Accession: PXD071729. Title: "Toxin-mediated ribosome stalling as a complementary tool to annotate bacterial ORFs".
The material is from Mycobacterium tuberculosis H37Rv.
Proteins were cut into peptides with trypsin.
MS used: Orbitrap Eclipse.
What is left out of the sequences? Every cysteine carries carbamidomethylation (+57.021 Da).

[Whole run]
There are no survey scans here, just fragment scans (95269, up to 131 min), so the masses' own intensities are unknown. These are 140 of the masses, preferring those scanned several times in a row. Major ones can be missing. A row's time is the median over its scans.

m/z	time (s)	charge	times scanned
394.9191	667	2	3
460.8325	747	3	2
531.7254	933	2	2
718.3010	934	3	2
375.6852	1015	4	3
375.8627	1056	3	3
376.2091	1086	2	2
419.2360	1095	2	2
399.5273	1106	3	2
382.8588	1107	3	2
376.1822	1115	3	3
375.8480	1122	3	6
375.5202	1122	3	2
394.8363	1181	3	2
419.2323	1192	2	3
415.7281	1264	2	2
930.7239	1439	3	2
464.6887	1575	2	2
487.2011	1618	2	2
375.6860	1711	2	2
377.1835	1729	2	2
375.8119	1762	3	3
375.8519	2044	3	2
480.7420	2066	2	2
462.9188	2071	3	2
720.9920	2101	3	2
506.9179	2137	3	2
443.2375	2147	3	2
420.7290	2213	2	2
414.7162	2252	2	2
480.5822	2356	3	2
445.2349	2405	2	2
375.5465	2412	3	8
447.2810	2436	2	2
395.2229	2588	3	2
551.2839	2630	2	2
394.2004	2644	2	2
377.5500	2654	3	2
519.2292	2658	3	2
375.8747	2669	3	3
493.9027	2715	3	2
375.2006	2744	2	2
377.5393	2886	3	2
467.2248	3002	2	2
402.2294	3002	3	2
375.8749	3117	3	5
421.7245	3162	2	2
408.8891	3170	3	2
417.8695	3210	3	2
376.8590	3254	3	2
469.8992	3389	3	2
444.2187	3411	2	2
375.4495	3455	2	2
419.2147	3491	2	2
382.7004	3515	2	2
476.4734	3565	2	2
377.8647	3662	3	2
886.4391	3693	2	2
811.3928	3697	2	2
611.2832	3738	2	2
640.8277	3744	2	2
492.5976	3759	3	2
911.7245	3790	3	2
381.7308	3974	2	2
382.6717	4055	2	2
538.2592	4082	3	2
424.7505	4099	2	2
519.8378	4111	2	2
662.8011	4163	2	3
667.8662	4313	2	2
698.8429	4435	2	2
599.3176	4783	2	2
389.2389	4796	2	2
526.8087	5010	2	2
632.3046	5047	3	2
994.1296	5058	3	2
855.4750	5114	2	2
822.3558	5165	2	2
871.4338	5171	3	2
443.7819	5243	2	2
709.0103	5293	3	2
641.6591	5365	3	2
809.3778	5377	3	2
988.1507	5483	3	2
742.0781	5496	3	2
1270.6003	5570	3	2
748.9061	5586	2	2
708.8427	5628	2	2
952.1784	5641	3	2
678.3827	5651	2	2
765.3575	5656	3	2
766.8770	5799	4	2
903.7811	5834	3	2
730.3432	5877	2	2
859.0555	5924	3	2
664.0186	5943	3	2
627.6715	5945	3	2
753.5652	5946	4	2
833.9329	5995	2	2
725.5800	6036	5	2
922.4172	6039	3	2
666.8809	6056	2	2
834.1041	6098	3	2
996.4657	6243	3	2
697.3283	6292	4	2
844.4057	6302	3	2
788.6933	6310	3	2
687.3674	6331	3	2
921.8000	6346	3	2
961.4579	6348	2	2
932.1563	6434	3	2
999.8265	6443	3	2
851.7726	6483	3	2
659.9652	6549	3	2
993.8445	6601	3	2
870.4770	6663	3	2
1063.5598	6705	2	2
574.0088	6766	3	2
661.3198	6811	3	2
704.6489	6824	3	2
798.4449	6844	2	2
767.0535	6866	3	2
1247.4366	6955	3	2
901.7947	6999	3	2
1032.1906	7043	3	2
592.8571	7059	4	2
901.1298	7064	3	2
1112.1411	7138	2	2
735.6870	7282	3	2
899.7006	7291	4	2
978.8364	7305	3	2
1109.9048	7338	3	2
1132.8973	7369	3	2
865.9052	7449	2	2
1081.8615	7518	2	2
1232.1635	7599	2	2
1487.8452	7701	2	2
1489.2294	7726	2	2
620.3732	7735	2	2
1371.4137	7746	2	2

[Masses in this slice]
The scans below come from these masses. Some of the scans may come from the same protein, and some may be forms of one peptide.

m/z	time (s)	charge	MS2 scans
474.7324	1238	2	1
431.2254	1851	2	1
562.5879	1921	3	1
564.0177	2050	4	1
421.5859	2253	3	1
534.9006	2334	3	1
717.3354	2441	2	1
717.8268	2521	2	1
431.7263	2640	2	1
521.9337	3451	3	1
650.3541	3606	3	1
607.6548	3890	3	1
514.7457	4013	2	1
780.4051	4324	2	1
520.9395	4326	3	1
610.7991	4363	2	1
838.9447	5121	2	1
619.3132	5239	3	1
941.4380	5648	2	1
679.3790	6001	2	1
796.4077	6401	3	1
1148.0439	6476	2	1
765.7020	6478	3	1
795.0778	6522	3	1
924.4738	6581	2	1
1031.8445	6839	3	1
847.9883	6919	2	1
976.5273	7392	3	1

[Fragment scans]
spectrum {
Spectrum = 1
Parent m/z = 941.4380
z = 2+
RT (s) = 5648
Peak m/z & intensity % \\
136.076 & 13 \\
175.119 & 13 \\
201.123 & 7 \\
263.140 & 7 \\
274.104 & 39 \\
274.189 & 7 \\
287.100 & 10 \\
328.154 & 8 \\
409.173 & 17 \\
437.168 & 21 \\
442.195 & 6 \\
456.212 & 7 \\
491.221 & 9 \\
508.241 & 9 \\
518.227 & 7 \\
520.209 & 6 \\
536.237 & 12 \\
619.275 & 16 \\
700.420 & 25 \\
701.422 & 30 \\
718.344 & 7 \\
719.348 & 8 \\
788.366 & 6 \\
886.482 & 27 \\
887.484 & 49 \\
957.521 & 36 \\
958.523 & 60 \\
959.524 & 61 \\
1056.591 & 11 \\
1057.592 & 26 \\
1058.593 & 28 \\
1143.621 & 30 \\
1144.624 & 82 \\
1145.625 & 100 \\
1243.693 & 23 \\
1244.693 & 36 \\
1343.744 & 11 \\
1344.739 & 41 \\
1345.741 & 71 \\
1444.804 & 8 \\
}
Proposed peptide: TVTSMRGRPSSAGCMGAR
ID confidence: very weak, 30%
Other contenders: GNDLETETELDFVEAAK selected as M+1, very weak, 10%; something unlisted, weak, 60%
Assignments (best match):
- y1, 175.119
- b2, 201.123

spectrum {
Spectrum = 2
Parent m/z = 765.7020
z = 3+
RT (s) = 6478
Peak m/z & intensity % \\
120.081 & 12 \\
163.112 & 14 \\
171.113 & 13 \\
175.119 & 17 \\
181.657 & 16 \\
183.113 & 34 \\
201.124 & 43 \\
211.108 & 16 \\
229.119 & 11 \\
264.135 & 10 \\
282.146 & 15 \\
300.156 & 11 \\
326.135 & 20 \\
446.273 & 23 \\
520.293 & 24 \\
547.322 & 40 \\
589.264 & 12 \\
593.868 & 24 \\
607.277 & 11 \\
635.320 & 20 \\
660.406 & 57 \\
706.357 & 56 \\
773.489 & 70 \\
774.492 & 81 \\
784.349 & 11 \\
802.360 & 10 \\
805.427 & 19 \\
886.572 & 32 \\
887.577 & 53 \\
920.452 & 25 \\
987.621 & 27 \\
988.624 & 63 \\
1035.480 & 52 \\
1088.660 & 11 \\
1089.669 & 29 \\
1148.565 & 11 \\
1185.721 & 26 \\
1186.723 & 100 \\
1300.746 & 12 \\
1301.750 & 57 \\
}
Proposed peptide: IAEDASQSPFTIDDVADTLMR
ID confidence: strong, 90%
Source protein: Nucleoside triphosphate pyrophosphohydrolase (mazG, P96379)
Assignments:
- y1, 175.119
- y4, 520.293
- y5, 635.320
- y6, 706.357
- y7, 805.427
- y8, 920.452
- y9, 1035.480
- y10, 1148.565
- b8, 802.360
- b8-H2O, 784.349
- immonium F, 120.081
Probably mixed in: EVDPTTLLLTGLTR, charge 2, m/z 764.93; its peaks: b2 229.119, y4 446.273, y5 547.322, y6 660.406, y7 773.489, y8 886.572, y9 987.621, y11 1185.721, y12 1300.746

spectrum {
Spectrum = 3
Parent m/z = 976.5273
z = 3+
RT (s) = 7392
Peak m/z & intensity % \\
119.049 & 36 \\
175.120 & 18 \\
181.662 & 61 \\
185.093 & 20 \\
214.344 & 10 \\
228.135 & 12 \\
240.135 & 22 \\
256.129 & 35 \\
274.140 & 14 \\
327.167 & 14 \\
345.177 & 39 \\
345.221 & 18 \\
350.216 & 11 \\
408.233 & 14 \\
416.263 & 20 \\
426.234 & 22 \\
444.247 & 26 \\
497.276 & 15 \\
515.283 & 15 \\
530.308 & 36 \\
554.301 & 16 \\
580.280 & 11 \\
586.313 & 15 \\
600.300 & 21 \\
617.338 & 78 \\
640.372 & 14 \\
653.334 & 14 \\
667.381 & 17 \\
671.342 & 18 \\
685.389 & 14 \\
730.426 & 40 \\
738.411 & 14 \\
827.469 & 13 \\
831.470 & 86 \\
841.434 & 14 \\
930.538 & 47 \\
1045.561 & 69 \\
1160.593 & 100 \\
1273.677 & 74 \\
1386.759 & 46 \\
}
Proposed peptide: TTAAVAGLAAADTAVGTVLLDDVTLSNAGLR
ID confidence: very strong, 99%
Source protein: Conserved ATPase (Rv0435c, P96281)
Assignments:
- y1, 175.120
- y3, 345.221
- y4, 416.263
- y5, 530.308
- y6, 617.338
- y7, 730.426
- y8, 831.470
- y9, 930.538
- y10, 1045.561
- y11, 1160.593
- y12, 1273.677
- y13, 1386.759
- b3, 274.140
- b4, 345.177
- b5, 444.247
- b6, 515.283
- b8, 685.389
- b10, 827.469
- b2-H2O, 185.093
- b3-H2O, 256.129
- b4-H2O, 327.167
- b5-H2O, 426.234
- b6-H2O, 497.276
- b7-H2O, 554.301
- b8-H2O, 667.381
- b9-H2O, 738.411
- int. VAG, 228.135

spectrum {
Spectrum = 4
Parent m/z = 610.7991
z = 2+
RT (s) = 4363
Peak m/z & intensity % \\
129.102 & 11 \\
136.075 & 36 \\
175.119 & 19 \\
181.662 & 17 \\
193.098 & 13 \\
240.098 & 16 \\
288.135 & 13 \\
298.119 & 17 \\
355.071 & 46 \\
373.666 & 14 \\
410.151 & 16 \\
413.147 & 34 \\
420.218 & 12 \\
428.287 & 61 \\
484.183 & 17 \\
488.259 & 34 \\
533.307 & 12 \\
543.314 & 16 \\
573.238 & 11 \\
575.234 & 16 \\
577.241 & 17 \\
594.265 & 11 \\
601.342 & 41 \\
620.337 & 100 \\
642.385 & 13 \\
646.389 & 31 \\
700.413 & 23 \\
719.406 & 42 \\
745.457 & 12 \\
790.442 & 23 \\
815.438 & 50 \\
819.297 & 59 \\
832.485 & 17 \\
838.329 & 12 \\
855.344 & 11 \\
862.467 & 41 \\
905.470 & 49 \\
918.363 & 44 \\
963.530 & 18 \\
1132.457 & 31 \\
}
Proposed peptide: EWDAVSLTGSR
ID confidence: very strong, 99%
Source protein: Conserved ATPase (Rv0435c, P96281)
Assignments:
- y1, 175.119
- y4, 420.218
- y5, 533.307
- y6, 620.337
- y7, 719.406
- y8, 790.442
- y9, 905.470
- b2-H2O, 298.119
- b3-H2O, 413.147
- b4-H2O, 484.183
- a2, 288.135
Probably mixed in: CEREEDVVDVINQAR, charge 3, m/z 611.29; its peaks: y4 488.259, y5 601.342, y6 700.413, y7 815.438, b6 819.297, b7 918.363, b9 1132.457

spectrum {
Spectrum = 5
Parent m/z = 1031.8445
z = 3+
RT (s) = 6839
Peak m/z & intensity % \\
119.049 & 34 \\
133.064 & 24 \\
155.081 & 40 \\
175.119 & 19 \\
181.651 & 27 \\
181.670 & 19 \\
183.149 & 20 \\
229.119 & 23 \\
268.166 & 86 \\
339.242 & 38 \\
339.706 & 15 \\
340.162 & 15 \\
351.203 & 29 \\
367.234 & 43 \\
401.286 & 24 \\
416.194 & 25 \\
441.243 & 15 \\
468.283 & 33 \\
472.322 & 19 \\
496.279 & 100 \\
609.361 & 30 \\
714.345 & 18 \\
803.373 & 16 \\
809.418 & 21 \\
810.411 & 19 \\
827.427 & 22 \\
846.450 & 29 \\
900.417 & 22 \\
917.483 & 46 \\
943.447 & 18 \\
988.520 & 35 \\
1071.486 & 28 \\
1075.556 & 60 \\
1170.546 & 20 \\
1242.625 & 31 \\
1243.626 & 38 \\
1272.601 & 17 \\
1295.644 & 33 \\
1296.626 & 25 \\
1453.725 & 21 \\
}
Proposed peptide: SIPLSSDVDLDEVAAGLDGYSAADCVALLR selected as M+1
ID confidence: strong, 90%
Source protein: Conserved ATPase (Rv0435c, P96281)
Assignments:
- y1, 175.119
- y3, 401.286
- y4, 472.322
- y7, 846.450
- y8, 917.483
- y9, 988.520
- y10, 1075.556
- y12, 1295.644

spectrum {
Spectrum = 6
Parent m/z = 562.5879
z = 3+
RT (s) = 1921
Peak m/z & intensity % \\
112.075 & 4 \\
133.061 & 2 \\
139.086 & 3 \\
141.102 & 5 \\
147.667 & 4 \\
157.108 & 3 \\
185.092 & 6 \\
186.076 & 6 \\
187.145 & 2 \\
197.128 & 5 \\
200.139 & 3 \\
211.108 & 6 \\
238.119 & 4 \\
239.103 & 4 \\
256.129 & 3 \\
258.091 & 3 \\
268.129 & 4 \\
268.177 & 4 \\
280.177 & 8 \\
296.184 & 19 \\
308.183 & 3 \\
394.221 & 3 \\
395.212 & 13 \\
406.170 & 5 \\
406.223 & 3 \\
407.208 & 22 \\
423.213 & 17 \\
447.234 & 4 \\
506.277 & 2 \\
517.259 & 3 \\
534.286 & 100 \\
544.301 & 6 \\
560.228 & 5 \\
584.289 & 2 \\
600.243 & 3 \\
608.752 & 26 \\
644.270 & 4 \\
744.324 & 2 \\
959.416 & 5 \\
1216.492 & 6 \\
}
Proposed peptide: LTSPAPCTNCHGSGAR
ID confidence: strong, 90%
Source protein: Chaperone protein DnaJ 1 (dnaJ1, P9WNV9)
Assignments:
- y5, 447.234
- y6, 584.289
- y7, 744.324
- y9, 959.416
- y10++, 560.228
- y11, 1216.492
- y11++, 608.752
- y12++, 644.270
- y1-H2O, 157.108
- y11-NH3++, 600.243
- b2-H2O, 197.128
- a2, 187.145

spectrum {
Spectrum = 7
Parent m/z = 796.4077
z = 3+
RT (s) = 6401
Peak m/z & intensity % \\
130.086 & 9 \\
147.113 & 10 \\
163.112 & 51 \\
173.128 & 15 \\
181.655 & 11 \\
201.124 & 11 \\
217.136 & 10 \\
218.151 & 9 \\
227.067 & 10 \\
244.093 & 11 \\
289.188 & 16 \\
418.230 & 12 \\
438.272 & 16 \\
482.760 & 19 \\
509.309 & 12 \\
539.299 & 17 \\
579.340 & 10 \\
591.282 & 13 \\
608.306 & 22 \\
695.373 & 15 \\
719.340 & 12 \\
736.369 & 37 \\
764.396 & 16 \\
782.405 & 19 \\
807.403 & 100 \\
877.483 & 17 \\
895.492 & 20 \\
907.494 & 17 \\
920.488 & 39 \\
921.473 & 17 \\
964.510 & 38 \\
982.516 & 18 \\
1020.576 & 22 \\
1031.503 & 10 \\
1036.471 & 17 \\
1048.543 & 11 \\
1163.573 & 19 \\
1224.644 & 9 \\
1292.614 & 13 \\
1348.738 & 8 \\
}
Proposed peptide: APGVLAGESISLEDQLAQW[Trp->Kynurenin]EAAK
ID confidence: strong, 90%
Source protein: Nucleoside triphosphate pyrophosphohydrolase (mazG, P96379)
Assignments:
- y1, 147.113
- y2, 218.151
- y3, 289.188
- y4, 418.230
- y5, 608.306
- y6, 736.369
- y7, 807.403
- y8, 920.488
- y9, 1048.543
- y10, 1163.573
- y11, 1292.614
- b5, 438.272
- b6, 509.309
- b8, 695.373
- b9, 782.405
- b10, 895.492
- b11, 982.516
- b13, 1224.644
- y1-NH3, 130.086
- y2-NH3, 201.124
- y5-NH3, 591.282
- y6-NH3, 719.340
- b9-H2O, 764.396
- b10-H2O, 877.483
- b11-H2O, 964.510
- int. DQ, 244.093

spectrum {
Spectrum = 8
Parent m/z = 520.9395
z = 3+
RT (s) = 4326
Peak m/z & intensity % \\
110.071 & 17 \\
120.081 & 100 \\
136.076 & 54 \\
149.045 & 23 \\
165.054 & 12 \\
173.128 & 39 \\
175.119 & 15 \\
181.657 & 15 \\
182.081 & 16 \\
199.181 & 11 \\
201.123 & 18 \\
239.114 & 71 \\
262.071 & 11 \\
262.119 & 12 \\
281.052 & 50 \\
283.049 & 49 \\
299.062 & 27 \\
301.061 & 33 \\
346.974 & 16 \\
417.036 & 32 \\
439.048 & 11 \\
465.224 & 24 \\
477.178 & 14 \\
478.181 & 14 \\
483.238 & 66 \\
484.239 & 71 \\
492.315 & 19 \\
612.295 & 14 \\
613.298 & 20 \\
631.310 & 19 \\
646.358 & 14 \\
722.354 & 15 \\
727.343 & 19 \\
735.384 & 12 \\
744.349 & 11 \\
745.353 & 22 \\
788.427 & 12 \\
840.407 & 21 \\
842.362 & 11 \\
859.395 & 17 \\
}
Proposed peptide: SIDAANVTAADLATAR selected as M+1
ID confidence: weak, 55%
Other contenders: something unlisted, weak, 45%
Source protein: Conserved ATPase (Rv0435c, P96281), if the peptide is right
Assignments:
- y1, 175.119
- y6, 646.358
- y8, 788.427
- b2, 201.123
- a2, 173.128

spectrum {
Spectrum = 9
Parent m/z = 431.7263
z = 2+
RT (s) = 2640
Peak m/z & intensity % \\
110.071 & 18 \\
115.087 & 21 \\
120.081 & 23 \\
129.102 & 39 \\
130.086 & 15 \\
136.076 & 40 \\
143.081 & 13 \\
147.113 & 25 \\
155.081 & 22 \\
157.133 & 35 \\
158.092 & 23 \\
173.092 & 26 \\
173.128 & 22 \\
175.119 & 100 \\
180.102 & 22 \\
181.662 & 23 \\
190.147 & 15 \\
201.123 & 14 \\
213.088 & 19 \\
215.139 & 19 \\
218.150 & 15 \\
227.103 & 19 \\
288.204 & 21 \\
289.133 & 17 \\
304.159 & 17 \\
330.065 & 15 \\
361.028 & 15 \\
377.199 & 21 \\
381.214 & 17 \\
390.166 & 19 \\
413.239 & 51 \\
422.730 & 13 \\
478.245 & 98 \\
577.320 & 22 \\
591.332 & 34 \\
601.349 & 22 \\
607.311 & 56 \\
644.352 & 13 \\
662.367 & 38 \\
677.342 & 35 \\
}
Proposed peptide: EAALTAMR
ID confidence: very strong, 98%
Source protein: Conserved ATPase (Rv0435c, P96281)
Assignments:
- y1, 175.119
- y3, 377.199
- y4, 478.245
- y5, 591.332
- y6, 662.367
- y1-NH3, 158.092
- y2-NH3, 289.133
- y6-H2O, 644.352
- a2, 173.092

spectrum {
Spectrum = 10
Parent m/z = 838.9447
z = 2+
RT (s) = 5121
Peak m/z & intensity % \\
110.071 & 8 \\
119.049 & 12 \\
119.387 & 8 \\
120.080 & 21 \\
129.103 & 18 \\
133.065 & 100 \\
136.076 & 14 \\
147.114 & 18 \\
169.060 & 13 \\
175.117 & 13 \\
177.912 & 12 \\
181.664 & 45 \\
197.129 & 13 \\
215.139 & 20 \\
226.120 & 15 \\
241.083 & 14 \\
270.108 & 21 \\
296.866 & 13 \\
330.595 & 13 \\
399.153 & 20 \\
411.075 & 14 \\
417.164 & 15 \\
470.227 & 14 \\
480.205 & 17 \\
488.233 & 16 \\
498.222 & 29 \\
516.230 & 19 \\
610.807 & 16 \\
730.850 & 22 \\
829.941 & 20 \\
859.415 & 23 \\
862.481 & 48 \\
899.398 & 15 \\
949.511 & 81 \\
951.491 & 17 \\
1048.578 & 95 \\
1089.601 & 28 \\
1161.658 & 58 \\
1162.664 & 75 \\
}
Proposed peptide: EGTEVIVSPVTVYGAR
ID confidence: strong, 90%
Source protein: Conserved ATPase (Rv0435c, P96281)
Assignments:
- y1, 175.117
- y8, 862.481
- y9, 949.511
- y10, 1048.578
- y11, 1161.658
- b4, 417.164
- b5, 516.230
- b2-H2O, 169.060
- b3-H2O, 270.108
- b4-H2O, 399.153
- b5-H2O, 498.222
- a5, 488.233
- parent-H2O++, 829.941
- int. PV, 197.129
- immonium Y, 136.076
- y11 M+1, 1162.664

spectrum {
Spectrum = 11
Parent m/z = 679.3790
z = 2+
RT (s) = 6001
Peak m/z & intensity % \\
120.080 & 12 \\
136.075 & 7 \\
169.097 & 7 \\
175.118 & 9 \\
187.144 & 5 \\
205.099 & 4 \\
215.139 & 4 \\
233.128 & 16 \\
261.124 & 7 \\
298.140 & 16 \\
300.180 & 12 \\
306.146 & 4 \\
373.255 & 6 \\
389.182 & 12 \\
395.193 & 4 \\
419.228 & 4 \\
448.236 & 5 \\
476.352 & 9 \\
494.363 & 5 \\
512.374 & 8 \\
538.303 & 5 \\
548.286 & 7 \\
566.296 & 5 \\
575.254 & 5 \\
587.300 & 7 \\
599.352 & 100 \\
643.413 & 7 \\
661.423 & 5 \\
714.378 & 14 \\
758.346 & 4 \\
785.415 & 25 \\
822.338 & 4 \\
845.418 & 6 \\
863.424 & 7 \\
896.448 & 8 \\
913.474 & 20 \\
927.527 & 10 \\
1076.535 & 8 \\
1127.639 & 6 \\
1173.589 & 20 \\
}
Proposed peptide: VMTVGDAVSLLPR
ID confidence: strong, 90%
Source protein: Conserved ATPase (Rv0435c, P96281)
Assignments:
- y1, 175.118
- y9, 927.527
- y11, 1127.639
Probably mixed in: LTFGFPAEPYQADPEVVR, charge 3, m/z 679.34; its peaks: b2 215.139, y3 373.255, b4 419.228, b5 566.296, y5 599.352, y6 714.378, y7 785.415, b8 863.424, y8 913.474, y9 1076.535, y10 1173.589

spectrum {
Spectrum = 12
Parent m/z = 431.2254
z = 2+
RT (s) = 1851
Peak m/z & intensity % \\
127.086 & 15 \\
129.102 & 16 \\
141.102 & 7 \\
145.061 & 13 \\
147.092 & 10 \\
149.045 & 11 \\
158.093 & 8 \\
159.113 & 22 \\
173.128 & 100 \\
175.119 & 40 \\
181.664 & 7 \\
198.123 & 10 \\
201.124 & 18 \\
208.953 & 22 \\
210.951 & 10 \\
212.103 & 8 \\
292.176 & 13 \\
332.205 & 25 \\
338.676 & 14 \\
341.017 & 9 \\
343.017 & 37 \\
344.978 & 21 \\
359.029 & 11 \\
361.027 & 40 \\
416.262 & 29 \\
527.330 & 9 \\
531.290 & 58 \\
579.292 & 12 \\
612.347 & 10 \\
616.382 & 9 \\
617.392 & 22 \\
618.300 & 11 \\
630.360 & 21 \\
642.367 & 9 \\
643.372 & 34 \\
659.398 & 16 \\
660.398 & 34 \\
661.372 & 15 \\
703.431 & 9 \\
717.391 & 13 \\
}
Proposed peptide: SGSVDQLR
ID confidence: very strong, 99%
Source protein: Nucleoside triphosphate pyrophosphohydrolase (mazG, P96379)
Assignments:
- y1, 175.119
- y3, 416.262
- y4, 531.290
- y5, 630.360
- y6, 717.391
- b2, 145.061
- y1-NH3, 158.093
- y5-H2O, 612.347

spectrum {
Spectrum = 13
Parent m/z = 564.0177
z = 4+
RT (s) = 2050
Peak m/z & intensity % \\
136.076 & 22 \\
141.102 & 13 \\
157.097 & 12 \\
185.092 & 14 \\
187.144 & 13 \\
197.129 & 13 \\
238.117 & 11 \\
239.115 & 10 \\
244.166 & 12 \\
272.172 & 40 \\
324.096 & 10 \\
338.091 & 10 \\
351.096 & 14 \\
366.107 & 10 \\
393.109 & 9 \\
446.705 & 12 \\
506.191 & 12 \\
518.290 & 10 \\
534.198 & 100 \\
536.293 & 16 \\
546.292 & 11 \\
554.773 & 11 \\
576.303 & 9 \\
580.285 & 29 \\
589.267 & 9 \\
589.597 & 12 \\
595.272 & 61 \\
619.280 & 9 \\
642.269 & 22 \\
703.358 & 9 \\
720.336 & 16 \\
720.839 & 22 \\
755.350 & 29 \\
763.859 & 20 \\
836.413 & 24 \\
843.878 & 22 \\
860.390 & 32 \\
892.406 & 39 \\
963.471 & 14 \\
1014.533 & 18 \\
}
Compared with scan 6, this peptide measures about 567.30 Da heavier. Shifted by that mass, divided by the ion's charge: scan 6's y5 to 1014.533 (y11 here), y10++ to 843.878 (y16++ here), y11++ to 892.406 (y17++ here).
Proposed peptide: LTSPAPCTNCHGSGARPGTSPK
ID confidence: strong, 90%
Source protein: Chaperone protein DnaJ 1 (dnaJ1, P9WNV9)
Assignments:
- y2, 244.166
- y11, 1014.533
- y12++, 576.303
- y15++, 763.859
- y16++, 843.878
- y17++, 892.406
- y17+++, 595.272
- y3-H2O++, 157.097
- y15-NH3++, 755.350
- b2-H2O, 197.129
- a2, 187.144

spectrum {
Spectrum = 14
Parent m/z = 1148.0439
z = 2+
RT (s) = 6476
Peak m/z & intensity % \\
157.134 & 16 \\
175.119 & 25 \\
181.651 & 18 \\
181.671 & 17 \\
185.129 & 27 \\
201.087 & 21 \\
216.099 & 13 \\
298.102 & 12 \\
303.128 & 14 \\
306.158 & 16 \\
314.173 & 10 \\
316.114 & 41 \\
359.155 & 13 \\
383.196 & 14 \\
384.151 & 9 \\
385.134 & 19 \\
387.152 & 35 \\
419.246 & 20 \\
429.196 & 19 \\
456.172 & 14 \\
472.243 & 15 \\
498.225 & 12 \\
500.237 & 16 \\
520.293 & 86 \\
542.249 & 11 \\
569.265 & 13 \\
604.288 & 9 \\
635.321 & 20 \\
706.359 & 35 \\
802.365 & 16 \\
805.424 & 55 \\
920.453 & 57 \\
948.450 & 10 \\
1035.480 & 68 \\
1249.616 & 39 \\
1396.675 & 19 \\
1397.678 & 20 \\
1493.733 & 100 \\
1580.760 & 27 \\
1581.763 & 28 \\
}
Same neutral mass as scan 2, at another charge and at about the same time. The peaks in common include scan 2's b8, y1, y4, y5, y6, y7, y8 and y9.
Proposed peptide: IAEDASQSPFTIDDVADTLMR
ID confidence: very strong, 99%
Source protein: Nucleoside triphosphate pyrophosphohydrolase (mazG, P96379)
Assignments:
- y1, 175.119
- y2, 306.158
- y3, 419.246
- y4, 520.293
- y5, 635.321
- y6, 706.359
- y7, 805.424
- y8, 920.453
- y9, 1035.480
- y11, 1249.616
- y12, 1396.675
- y13, 1493.733
- y14, 1580.760
- b2, 185.129
- b3, 314.173
- b4, 429.196
- b5, 500.237
- b8, 802.365
- b6-H2O, 569.265
- a2, 157.134
- a5, 472.243
- int. AE, 201.087
- int. SQ, 216.099
- int. AED-H2O, 298.102
- int. AED, 316.114
- int. AEDA, 387.152
- y12 M+1, 1397.678
- y14 M+1, 1581.763

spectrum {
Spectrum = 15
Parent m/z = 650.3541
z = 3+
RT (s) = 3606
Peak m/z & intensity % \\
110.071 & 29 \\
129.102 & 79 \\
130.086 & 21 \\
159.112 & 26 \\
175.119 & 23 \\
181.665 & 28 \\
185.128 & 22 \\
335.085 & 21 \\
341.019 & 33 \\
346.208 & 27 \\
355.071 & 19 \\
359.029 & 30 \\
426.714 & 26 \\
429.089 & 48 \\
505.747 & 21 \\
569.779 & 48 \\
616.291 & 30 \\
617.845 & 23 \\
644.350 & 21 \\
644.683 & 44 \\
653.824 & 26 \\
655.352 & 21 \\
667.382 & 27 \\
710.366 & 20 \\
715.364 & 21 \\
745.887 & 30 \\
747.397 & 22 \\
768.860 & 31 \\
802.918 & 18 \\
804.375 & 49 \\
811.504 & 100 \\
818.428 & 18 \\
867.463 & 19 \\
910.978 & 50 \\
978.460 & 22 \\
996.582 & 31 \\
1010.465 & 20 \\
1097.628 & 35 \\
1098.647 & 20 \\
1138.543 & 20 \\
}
Proposed peptide: KSVADDVHTGQPALALAQK
ID confidence: very strong, 99%
Source protein: Nucleoside triphosphate pyrophosphohydrolase (mazG, P96379)
Assignments:
- y3, 346.208
- y8, 811.504
- y10, 996.582
- y11, 1097.628
- y12++, 617.845
- y13++, 667.382
- y17++, 867.463
- y18++, 910.978
- b6, 616.291
- b7, 715.364
- b8++, 426.714
- b10++, 505.747
- b11, 1138.543
- b11++, 569.779
- b13++, 653.824
- b14++, 710.366
- b15++, 745.887
- y1-H2O, 129.102
- y1-NH3, 130.086
- parent-H2O+++, 644.350
- parent-NH3+++, 644.683
- int. AL, 185.128
- immonium H, 110.071

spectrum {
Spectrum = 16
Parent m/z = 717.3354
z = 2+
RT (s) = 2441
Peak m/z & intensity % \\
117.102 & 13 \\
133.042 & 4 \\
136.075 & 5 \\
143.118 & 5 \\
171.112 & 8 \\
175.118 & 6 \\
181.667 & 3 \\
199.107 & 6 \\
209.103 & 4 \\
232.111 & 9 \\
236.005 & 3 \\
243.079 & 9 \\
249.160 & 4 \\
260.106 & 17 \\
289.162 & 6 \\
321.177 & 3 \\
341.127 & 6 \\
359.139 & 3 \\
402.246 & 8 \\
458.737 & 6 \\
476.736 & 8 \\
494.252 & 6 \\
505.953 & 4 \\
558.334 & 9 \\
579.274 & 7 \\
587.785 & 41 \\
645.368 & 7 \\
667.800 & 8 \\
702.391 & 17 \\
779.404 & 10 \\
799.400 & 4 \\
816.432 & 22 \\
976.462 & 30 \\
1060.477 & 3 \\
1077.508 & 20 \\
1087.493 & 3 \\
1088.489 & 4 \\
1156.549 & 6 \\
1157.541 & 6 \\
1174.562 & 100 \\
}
Proposed peptide: VCPTCNGSGVINR
ID confidence: very strong, 99%
Source protein: Chaperone protein DnaJ 1 (dnaJ1, P9WNV9)
Assignments:
- y1, 175.118
- y2, 289.162
- y3, 402.246
- y5, 558.334
- y6, 645.368
- y7, 702.391
- y8, 816.432
- y9, 976.462
- y10, 1077.508
- y11, 1174.562
- y11++, 587.785
- y12++, 667.800
- b2, 260.106
- y8-NH3, 799.400
- y10-NH3, 1060.477
- y11-H2O, 1156.549
- y11-NH3, 1157.541
- y11-NH3++, 579.274
- a2, 232.111
- int. PT-CO, 171.112
- int. PT, 199.107
- int. CPT-H2O, 341.127
- int. CPT, 359.139
- immonium C(cam), 133.042

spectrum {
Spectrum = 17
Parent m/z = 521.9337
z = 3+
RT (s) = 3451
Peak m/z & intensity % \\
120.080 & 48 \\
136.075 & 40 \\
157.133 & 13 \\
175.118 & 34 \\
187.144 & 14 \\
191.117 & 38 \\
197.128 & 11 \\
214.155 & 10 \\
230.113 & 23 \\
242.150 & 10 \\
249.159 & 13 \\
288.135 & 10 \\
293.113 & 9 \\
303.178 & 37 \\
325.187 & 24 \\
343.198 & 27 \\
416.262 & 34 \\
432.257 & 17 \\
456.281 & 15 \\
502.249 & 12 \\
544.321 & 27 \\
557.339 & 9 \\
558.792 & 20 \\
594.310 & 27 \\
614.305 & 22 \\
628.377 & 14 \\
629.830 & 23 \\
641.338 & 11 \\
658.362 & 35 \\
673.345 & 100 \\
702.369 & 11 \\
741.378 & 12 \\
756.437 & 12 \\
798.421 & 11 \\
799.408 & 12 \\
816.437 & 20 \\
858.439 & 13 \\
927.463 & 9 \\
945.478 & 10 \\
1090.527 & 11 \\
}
Proposed peptide: AFSAAIQAGEDTARR
ID confidence: strong, 90%
Source protein: Uncharacterized protein Rv1899c (Rv1899c, P9WK29) (or a close relative)
Assignments:
- y1, 175.118
- y9++, 502.249
- y10++, 558.792
- y11++, 594.310
- y12++, 629.830
- y13++, 673.345
- b3-H2O, 288.135
- b9-H2O, 799.408
- a2, 191.117
- int. SAA, 230.113
- immonium F, 120.080
Probably mixed in: ITQIYEGTNQIQR, charge 3, m/z 521.94; its peaks: y2 303.178, b3 343.198, y3 416.262, b4 456.281, y4 544.321, y5 658.362, y7 816.437, y8 945.478

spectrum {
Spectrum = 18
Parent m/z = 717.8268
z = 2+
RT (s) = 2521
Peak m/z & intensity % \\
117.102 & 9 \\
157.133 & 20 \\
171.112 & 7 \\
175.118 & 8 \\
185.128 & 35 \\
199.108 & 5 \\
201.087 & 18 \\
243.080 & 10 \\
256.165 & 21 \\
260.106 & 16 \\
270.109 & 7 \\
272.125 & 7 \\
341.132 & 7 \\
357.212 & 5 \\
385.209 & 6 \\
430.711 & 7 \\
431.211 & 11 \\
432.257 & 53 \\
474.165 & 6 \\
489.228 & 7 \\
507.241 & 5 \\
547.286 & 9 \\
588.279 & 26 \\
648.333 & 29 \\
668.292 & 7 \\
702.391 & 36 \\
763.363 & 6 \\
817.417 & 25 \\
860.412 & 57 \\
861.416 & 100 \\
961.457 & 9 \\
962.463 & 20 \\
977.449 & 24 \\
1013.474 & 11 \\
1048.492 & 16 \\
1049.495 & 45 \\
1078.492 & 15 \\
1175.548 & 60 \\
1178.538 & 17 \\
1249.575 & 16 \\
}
Compared with scan 16, this peptide measures about 0.98 Da heavier. Recurring here: scan 16's b2, y1 and y7. Shifted by that mass, divided by the ion's charge: scan 16's y8 to 817.417, y9 to 977.449, y10 to 1078.492, y11 to 1175.548, y11++ to 588.279.
Proposed peptide: VCPTCN[Deamidated]GSGVINR
ID confidence: very strong, 99%
Source protein: Chaperone protein DnaJ 1 (dnaJ1, P9WNV9)
Assignments:
- y1, 175.118
- y7, 702.391
- y8, 817.417
- y9, 977.449
- y9++, 489.228
- y10, 1078.492
- y11, 1175.548
- y11++, 588.279
- y12++, 668.292
- b2, 260.106
- int. SGVI, 357.212
- int. PTCN[Deamidated], 474.165

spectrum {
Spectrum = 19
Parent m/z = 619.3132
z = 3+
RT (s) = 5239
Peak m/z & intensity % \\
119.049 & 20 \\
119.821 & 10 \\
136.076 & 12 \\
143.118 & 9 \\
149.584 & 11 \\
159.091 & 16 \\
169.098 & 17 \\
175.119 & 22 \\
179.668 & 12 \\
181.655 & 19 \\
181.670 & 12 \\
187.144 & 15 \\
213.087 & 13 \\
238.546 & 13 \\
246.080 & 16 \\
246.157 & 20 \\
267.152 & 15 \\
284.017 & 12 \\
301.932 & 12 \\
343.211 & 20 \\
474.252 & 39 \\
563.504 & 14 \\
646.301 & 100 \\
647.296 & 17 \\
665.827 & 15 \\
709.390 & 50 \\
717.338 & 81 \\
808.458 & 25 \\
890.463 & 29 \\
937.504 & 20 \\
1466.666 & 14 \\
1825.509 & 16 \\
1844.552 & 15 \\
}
Proposed peptide: APIGLGEAVETTAGDMPAR
ID confidence: very strong, 99%
Source protein: Uncharacterized protein Rv1899c (Rv1899c, P9WK29) (or a close relative)
Assignments:
- y1, 175.119
- y2, 246.157
- y3, 343.211
- y4, 474.252
- y6, 646.301
- y7, 717.338
- b2, 169.098
- b8, 709.390
- b9, 808.458
- b10, 937.504

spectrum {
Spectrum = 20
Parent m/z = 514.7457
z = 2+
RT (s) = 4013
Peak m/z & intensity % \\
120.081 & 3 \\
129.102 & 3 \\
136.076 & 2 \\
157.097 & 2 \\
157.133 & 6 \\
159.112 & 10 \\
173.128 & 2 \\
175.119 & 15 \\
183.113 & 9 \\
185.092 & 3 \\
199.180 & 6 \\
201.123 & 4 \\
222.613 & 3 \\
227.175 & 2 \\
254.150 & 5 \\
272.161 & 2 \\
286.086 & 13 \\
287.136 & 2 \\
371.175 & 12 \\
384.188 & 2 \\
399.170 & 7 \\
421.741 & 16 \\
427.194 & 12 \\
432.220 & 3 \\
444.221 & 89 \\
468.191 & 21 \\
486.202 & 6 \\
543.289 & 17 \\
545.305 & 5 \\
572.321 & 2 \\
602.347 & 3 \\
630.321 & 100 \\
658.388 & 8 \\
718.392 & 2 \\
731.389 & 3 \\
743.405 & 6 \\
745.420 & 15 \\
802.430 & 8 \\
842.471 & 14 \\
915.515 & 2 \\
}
Proposed peptide: MQPEVPGDR
ID confidence: weak, 55%
Other contenders: MQPEPVGDR, very weak, 20%; something unlisted, very weak, 25%
Assignments (best match):
- y1, 175.119
- y4, 444.221
- y4++, 222.613
- y5, 543.289
- b4, 486.202
- y4-NH3, 427.194
- b4-H2O, 468.191
- int. VPG, 254.150

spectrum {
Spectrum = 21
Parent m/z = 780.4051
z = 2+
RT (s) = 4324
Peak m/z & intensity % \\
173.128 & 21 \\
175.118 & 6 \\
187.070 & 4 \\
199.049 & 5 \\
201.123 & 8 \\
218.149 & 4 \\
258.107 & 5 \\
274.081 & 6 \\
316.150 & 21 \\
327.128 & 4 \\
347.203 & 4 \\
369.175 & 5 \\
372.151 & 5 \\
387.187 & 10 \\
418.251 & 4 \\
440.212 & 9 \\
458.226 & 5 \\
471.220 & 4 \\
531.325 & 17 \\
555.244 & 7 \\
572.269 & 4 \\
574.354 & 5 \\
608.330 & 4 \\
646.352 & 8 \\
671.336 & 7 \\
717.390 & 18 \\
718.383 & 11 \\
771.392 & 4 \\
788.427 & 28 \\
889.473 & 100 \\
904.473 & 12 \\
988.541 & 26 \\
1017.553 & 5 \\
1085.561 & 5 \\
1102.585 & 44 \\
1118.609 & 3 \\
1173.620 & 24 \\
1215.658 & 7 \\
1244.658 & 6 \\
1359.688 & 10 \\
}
Proposed peptide: SIDAANVTAADLATAR
ID confidence: very strong, 99%
Source protein: Conserved ATPase (Rv0435c, P96281)
Assignments:
- y1, 175.118
- y3, 347.203
- y5, 531.325
- y6, 646.352
- y7, 717.390
- y8, 788.427
- y9, 889.473
- y10, 988.541
- y11, 1102.585
- y12, 1173.620
- y13, 1244.658
- y14, 1359.688
- b2, 201.123
- b3, 316.150
- b4, 387.187
- b5, 458.226
- b6, 572.269
- b7, 671.336
- y11-NH3, 1085.561
- b4-H2O, 369.175
- b5-H2O, 440.212
- b6-NH3, 555.244
- a2, 173.128
- parent-H2O++, 771.392
- int. DA, 187.070
- int. DAA, 258.107
- int. DAAN, 372.151

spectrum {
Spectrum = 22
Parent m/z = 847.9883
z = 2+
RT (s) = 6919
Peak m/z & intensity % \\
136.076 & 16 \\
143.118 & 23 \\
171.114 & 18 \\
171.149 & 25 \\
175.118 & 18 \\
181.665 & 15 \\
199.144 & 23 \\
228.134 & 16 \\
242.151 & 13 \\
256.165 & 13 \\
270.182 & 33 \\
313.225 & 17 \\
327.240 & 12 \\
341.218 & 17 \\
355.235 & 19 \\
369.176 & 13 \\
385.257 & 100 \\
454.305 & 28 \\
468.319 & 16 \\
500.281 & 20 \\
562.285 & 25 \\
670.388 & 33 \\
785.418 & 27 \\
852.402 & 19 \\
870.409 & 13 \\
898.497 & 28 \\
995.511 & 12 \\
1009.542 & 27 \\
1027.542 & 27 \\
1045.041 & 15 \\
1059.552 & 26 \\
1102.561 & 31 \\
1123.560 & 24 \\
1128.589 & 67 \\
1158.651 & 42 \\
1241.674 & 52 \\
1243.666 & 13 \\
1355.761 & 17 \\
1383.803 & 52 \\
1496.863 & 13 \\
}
Proposed peptide: VVAALLTELDGIDPLR
ID confidence: very strong, 99%
Source protein: Conserved ATPase (Rv0435c, P96281)
Assignments:
- y1, 175.118
- y3, 385.257
- y4, 500.281
- y6, 670.388
- y7, 785.418
- y8, 898.497
- y9, 1027.542
- y10, 1128.589
- y11, 1241.674
- b2, 199.144
- b3, 270.182
- b4, 341.218
- b5, 454.305
- y9-H2O, 1009.542
- a2, 171.149
- a4, 313.225
- int. VA-CO, 143.118
- int. VA, 171.114
- int. VAA, 242.151
- int. AAL, 256.165
- int. VAAL, 355.235

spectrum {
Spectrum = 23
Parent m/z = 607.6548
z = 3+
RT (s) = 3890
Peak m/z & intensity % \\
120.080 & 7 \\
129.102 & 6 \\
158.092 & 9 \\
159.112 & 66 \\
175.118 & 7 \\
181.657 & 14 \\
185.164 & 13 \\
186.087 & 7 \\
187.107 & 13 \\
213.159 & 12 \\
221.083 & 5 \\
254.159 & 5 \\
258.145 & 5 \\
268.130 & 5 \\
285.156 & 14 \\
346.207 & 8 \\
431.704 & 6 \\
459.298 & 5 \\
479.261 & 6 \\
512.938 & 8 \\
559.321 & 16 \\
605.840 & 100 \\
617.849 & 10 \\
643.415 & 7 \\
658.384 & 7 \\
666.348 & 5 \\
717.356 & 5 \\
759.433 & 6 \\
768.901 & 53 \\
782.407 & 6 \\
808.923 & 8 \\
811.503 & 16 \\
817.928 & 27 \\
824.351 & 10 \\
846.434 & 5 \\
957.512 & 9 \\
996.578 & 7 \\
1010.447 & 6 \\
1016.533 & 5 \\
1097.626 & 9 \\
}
Compared with scan 15, the neutral mass is about 128.10 Da lighter. Recurring here: scan 15's y3, y8, y10, y11 and y12++. Moved by the same mass: scan 15's b11 to 1010.447 (b10 here).
Proposed peptide: SVADDVHTGQPALALAQK
ID confidence: very strong, 99%
Source protein: Nucleoside triphosphate pyrophosphohydrolase (mazG, P96379)
Assignments:
- y3, 346.207
- y4, 459.298
- y6, 643.415
- y8, 811.503
- y10, 996.578
- y11, 1097.626
- y12++, 617.849
- y15++, 782.407
- y16++, 817.928
- b2, 187.107
- b3, 258.145
- b10, 1010.447
- y1-H2O, 129.102
- y13-H2O++, 658.384
- y16-H2O++, 808.923
- a2, 159.112

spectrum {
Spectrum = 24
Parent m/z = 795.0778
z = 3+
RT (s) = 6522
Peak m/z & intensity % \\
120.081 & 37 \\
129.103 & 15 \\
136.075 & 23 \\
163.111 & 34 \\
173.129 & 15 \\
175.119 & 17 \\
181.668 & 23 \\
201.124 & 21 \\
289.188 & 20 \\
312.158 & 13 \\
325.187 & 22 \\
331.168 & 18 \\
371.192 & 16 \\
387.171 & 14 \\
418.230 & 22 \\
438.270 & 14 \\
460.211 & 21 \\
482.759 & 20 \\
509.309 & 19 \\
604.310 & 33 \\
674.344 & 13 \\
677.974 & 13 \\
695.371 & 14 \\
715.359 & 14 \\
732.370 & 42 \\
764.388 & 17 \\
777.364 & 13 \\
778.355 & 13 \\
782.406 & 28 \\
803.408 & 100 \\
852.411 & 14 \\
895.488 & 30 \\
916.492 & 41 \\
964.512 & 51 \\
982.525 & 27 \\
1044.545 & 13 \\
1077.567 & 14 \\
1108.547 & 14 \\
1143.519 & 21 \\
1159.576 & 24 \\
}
Against scan 7, this peptide measures about 3.99 Da lighter. Shared peaks include scan 7's b5, b6, b8, b9, b10, b11, y3 and y4. Moved by the same mass: scan 7's y5 to 604.310, y6 to 732.370, y7 to 803.408, y8 to 916.492, y9 to 1044.545.
Proposed peptide: APGVLAGESISLEDQLAQWEAAK
ID confidence: very strong, 98%
Source protein: Nucleoside triphosphate pyrophosphohydrolase (mazG, P96379)
Assignments:
- y3, 289.188
- y4, 418.230
- y5, 604.310
- y6, 732.370
- y7, 803.408
- y8, 916.492
- y9, 1044.545
- y10, 1159.576
- b4, 325.187
- b5, 438.270
- b6, 509.309
- b8, 695.371
- b9, 782.406
- b10, 895.488
- b11, 982.525
- y1-H2O, 129.103
- y2-NH3, 201.124
- b9-H2O, 764.388
- b11-H2O, 964.512
- int. LAGE, 371.192

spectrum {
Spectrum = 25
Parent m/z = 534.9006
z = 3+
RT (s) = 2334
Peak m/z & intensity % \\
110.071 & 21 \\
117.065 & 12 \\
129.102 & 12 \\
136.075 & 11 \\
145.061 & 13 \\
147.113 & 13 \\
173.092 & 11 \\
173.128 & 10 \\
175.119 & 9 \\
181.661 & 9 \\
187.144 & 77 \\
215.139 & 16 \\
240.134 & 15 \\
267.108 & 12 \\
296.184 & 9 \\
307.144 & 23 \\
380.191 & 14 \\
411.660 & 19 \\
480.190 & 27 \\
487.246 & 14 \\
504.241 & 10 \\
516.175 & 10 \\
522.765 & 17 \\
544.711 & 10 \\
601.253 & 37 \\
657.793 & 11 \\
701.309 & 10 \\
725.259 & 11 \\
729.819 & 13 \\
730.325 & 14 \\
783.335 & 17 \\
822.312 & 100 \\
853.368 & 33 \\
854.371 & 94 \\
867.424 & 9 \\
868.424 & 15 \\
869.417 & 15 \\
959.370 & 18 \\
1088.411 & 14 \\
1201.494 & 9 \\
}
Proposed peptide: GSGSIIEHPCEECK
ID confidence: very strong, 99%
Source protein: Chaperone protein DnaJ 1 (dnaJ1, P9WNV9)
Assignments:
- y1, 147.113
- y2, 307.144
- y5, 725.259
- y6, 822.312
- y6++, 411.660
- y7, 959.370
- y7++, 480.190
- y8, 1088.411
- y8++, 544.711
- y9, 1201.494
- y9++, 601.253
- y10++, 657.793
- y11++, 701.309
- y12++, 729.819
- b2, 145.061
- y1-H2O, 129.102
- a2, 117.065
- int. EH, 267.108
- int. IEH, 380.191
- int. PCEE, 516.175
- immonium H, 110.071
- y12++ M+1, 730.325

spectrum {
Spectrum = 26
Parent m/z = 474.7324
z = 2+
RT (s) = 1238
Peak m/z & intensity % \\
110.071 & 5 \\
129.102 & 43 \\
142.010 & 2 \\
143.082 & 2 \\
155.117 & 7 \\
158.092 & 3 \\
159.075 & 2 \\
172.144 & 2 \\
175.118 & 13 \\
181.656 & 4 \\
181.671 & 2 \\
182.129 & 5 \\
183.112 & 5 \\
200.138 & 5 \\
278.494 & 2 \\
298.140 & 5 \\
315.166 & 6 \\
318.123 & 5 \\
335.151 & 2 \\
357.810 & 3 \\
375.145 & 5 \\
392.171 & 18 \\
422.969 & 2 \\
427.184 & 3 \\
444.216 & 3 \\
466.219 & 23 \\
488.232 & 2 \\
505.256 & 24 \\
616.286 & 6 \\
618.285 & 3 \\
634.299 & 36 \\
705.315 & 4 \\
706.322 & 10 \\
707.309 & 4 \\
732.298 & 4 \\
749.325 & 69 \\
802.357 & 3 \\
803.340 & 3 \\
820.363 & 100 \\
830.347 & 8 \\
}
Proposed peptide: KADELGCR
ID confidence: very strong, 99%
Source protein: Uncharacterized protein Rv1899c (Rv1899c, P9WK29) (or a close relative)
Assignments:
- y1, 175.118
- y2, 335.151
- y3, 392.171
- y4, 505.256
- y5, 634.299
- y6, 749.325
- y7, 820.363
- b2, 200.138
- b3, 315.166
- b4, 444.216
- y1-NH3, 158.092
- y2-NH3, 318.123
- y3-NH3, 375.145
- y4-NH3, 488.232
- y5-H2O, 616.286
- y6-NH3, 732.298
- y7-H2O, 802.357
- y7-NH3, 803.340
- b2-H2O, 182.129
- b2-NH3, 183.112
- b3-NH3, 298.140
- b4-NH3, 427.184
- a2, 172.144
- parent-NH3++, 466.219

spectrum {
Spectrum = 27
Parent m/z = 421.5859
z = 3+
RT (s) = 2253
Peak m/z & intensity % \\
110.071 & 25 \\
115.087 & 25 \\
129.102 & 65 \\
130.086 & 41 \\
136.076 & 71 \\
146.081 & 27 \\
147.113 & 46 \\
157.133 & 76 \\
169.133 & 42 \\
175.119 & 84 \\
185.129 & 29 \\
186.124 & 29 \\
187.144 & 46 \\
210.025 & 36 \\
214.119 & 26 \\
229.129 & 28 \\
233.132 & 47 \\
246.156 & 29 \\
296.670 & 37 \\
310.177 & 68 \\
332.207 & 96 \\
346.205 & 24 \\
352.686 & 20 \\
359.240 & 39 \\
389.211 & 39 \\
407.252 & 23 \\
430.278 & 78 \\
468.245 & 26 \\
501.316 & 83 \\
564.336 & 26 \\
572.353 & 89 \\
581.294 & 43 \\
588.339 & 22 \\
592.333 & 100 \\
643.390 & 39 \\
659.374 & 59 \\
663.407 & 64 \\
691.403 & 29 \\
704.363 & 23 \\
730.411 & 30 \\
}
Proposed peptide: LRHAGGVAAAIAR
ID confidence: very strong, 99%
Source protein: Uncharacterized protein Rv1899c (Rv1899c, P9WK29) (or a close relative)
Assignments:
- y1, 175.119
- y2, 246.156
- y3, 359.240
- y4, 430.278
- y5, 501.316
- y6, 572.353
- b3, 407.252
- b6, 592.333
- b6++, 296.670
- b7, 691.403
- b7++, 346.205
- y2-NH3, 229.129
- a6, 564.336
- a7, 663.407
- int. GGV, 214.119
- immonium H, 110.071

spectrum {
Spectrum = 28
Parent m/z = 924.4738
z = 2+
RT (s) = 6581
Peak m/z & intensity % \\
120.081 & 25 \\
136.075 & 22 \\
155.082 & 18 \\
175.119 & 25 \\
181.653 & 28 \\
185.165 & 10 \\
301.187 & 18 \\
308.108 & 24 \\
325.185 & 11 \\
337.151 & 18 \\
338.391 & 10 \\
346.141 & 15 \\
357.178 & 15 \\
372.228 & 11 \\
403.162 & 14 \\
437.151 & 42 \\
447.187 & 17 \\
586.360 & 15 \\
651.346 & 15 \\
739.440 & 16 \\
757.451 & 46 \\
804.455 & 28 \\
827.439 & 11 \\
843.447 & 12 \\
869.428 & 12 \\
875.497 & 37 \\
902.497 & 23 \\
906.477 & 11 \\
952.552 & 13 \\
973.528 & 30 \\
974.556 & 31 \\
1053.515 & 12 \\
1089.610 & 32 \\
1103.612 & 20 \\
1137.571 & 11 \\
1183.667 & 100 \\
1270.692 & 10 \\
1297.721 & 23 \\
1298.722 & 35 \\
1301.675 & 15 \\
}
Proposed peptide: FCELNPLASELDVALR selected as M+1
ID confidence: strong, 90%
Source protein: Three-Cys-motif partner protein TcmP (Rv2735c, I6Y1K7)
Assignments:
- y1, 175.119
- y8, 902.497
- y9, 973.528
- y11, 1183.667
- y12, 1297.721
- b2, 308.108
- b3, 437.151
- int. LNP, 325.185
- int. ELN, 357.178
- immonium F, 120.081
- y12 M+1, 1298.722

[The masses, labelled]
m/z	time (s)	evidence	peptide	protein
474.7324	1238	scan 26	KADELGCR	Rv1899c (or a close relative)
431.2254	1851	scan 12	SGSVDQLR	mazG
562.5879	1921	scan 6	LTSPAPCTNCHGSGAR	dnaJ1
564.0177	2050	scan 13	LTSPAPCTNCHGSGARPGTSPK	dnaJ1
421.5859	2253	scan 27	LRHAGGVAAAIAR	Rv1899c (or a close relative)
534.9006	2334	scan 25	GSGSIIEHPCEECK	dnaJ1
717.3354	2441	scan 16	VCPTCNGSGVINR	dnaJ1
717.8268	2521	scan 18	VCPTCN[Deamidated]GSGVINR	dnaJ1
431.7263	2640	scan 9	EAALTAMR	Conserved ATPase (P96281)
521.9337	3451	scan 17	AFSAAIQAGEDTARR	Rv1899c (or a close relative)
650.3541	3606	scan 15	KSVADDVHTGQPALALAQK	mazG
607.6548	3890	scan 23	SVADDVHTGQPALALAQK	mazG
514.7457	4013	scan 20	MQPEVPGDR (uncertain)	-
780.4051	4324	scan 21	SIDAANVTAADLATAR	Conserved ATPase (P96281)
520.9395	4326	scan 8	SIDAANVTAADLATAR selected as M+1 (uncertain)	Conserved ATPase (P96281), if the peptide is right
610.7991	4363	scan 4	EWDAVSLTGSR	Conserved ATPase (P96281)
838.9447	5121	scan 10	EGTEVIVSPVTVYGAR	Conserved ATPase (P96281)
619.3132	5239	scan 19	APIGLGEAVETTAGDMPAR	Rv1899c (or a close relative)
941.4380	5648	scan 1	TVTSMRGRPSSAGCMGAR (only a guess)	-
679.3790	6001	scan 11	VMTVGDAVSLLPR	Conserved ATPase (P96281)
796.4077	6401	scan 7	APGVLAGESISLEDQLAQW[Trp->Kynurenin]EAAK	mazG
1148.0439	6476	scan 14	IAEDASQSPFTIDDVADTLMR	mazG
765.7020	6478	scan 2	IAEDASQSPFTIDDVADTLMR	mazG
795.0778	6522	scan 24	APGVLAGESISLEDQLAQWEAAK	mazG
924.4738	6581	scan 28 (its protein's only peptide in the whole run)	FCELNPLASELDVALR selected as M+1	Three-Cys-motif partner protein TcmP (I6Y1K7) (rests on one peptide)
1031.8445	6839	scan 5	SIPLSSDVDLDEVAAGLDGYSAADCVALLR selected as M+1	Conserved ATPase (P96281)
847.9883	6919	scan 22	VVAALLTELDGIDPLR	Conserved ATPase (P96281)
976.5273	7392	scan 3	TTAAVAGLAAADTAVGTVLLDDVTLSNAGLR	Conserved ATPase (P96281)

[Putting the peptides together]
- Scans 2, 7, 12, 14, 15, 23 and 24: 5 peptides of Nucleoside triphosphate pyrophosphohydrolase (mazG, P96379). These scans cover residues 129-136, 152-172, 178-200 and 207-225 of its 325 residues.
- Scans 3, 4, 5, 9, 10, 11, 21 and 22: 8 peptides of Conserved ATPase (Rv0435c, P96281). These scans cover residues 42-99, 126-138, 585-600, 648-685 and 687-702 of its 728 residues. Scan 8 may belong here too.
- Scans 6, 13, 16, 18 and 25: 4 peptides of Chaperone protein DnaJ 1 (dnaJ1, P9WNV9). These scans cover residues 171-205 and 221-234 of its 395 residues.
- Scans 17, 19, 26 and 27: 4 peptides of Uncharacterized protein Rv1899c (Rv1899c, P9WK29). These scans cover residues 215-227, 241-259, 288-295 and 345-359 of its 359 residues. Each could also come from a close relative.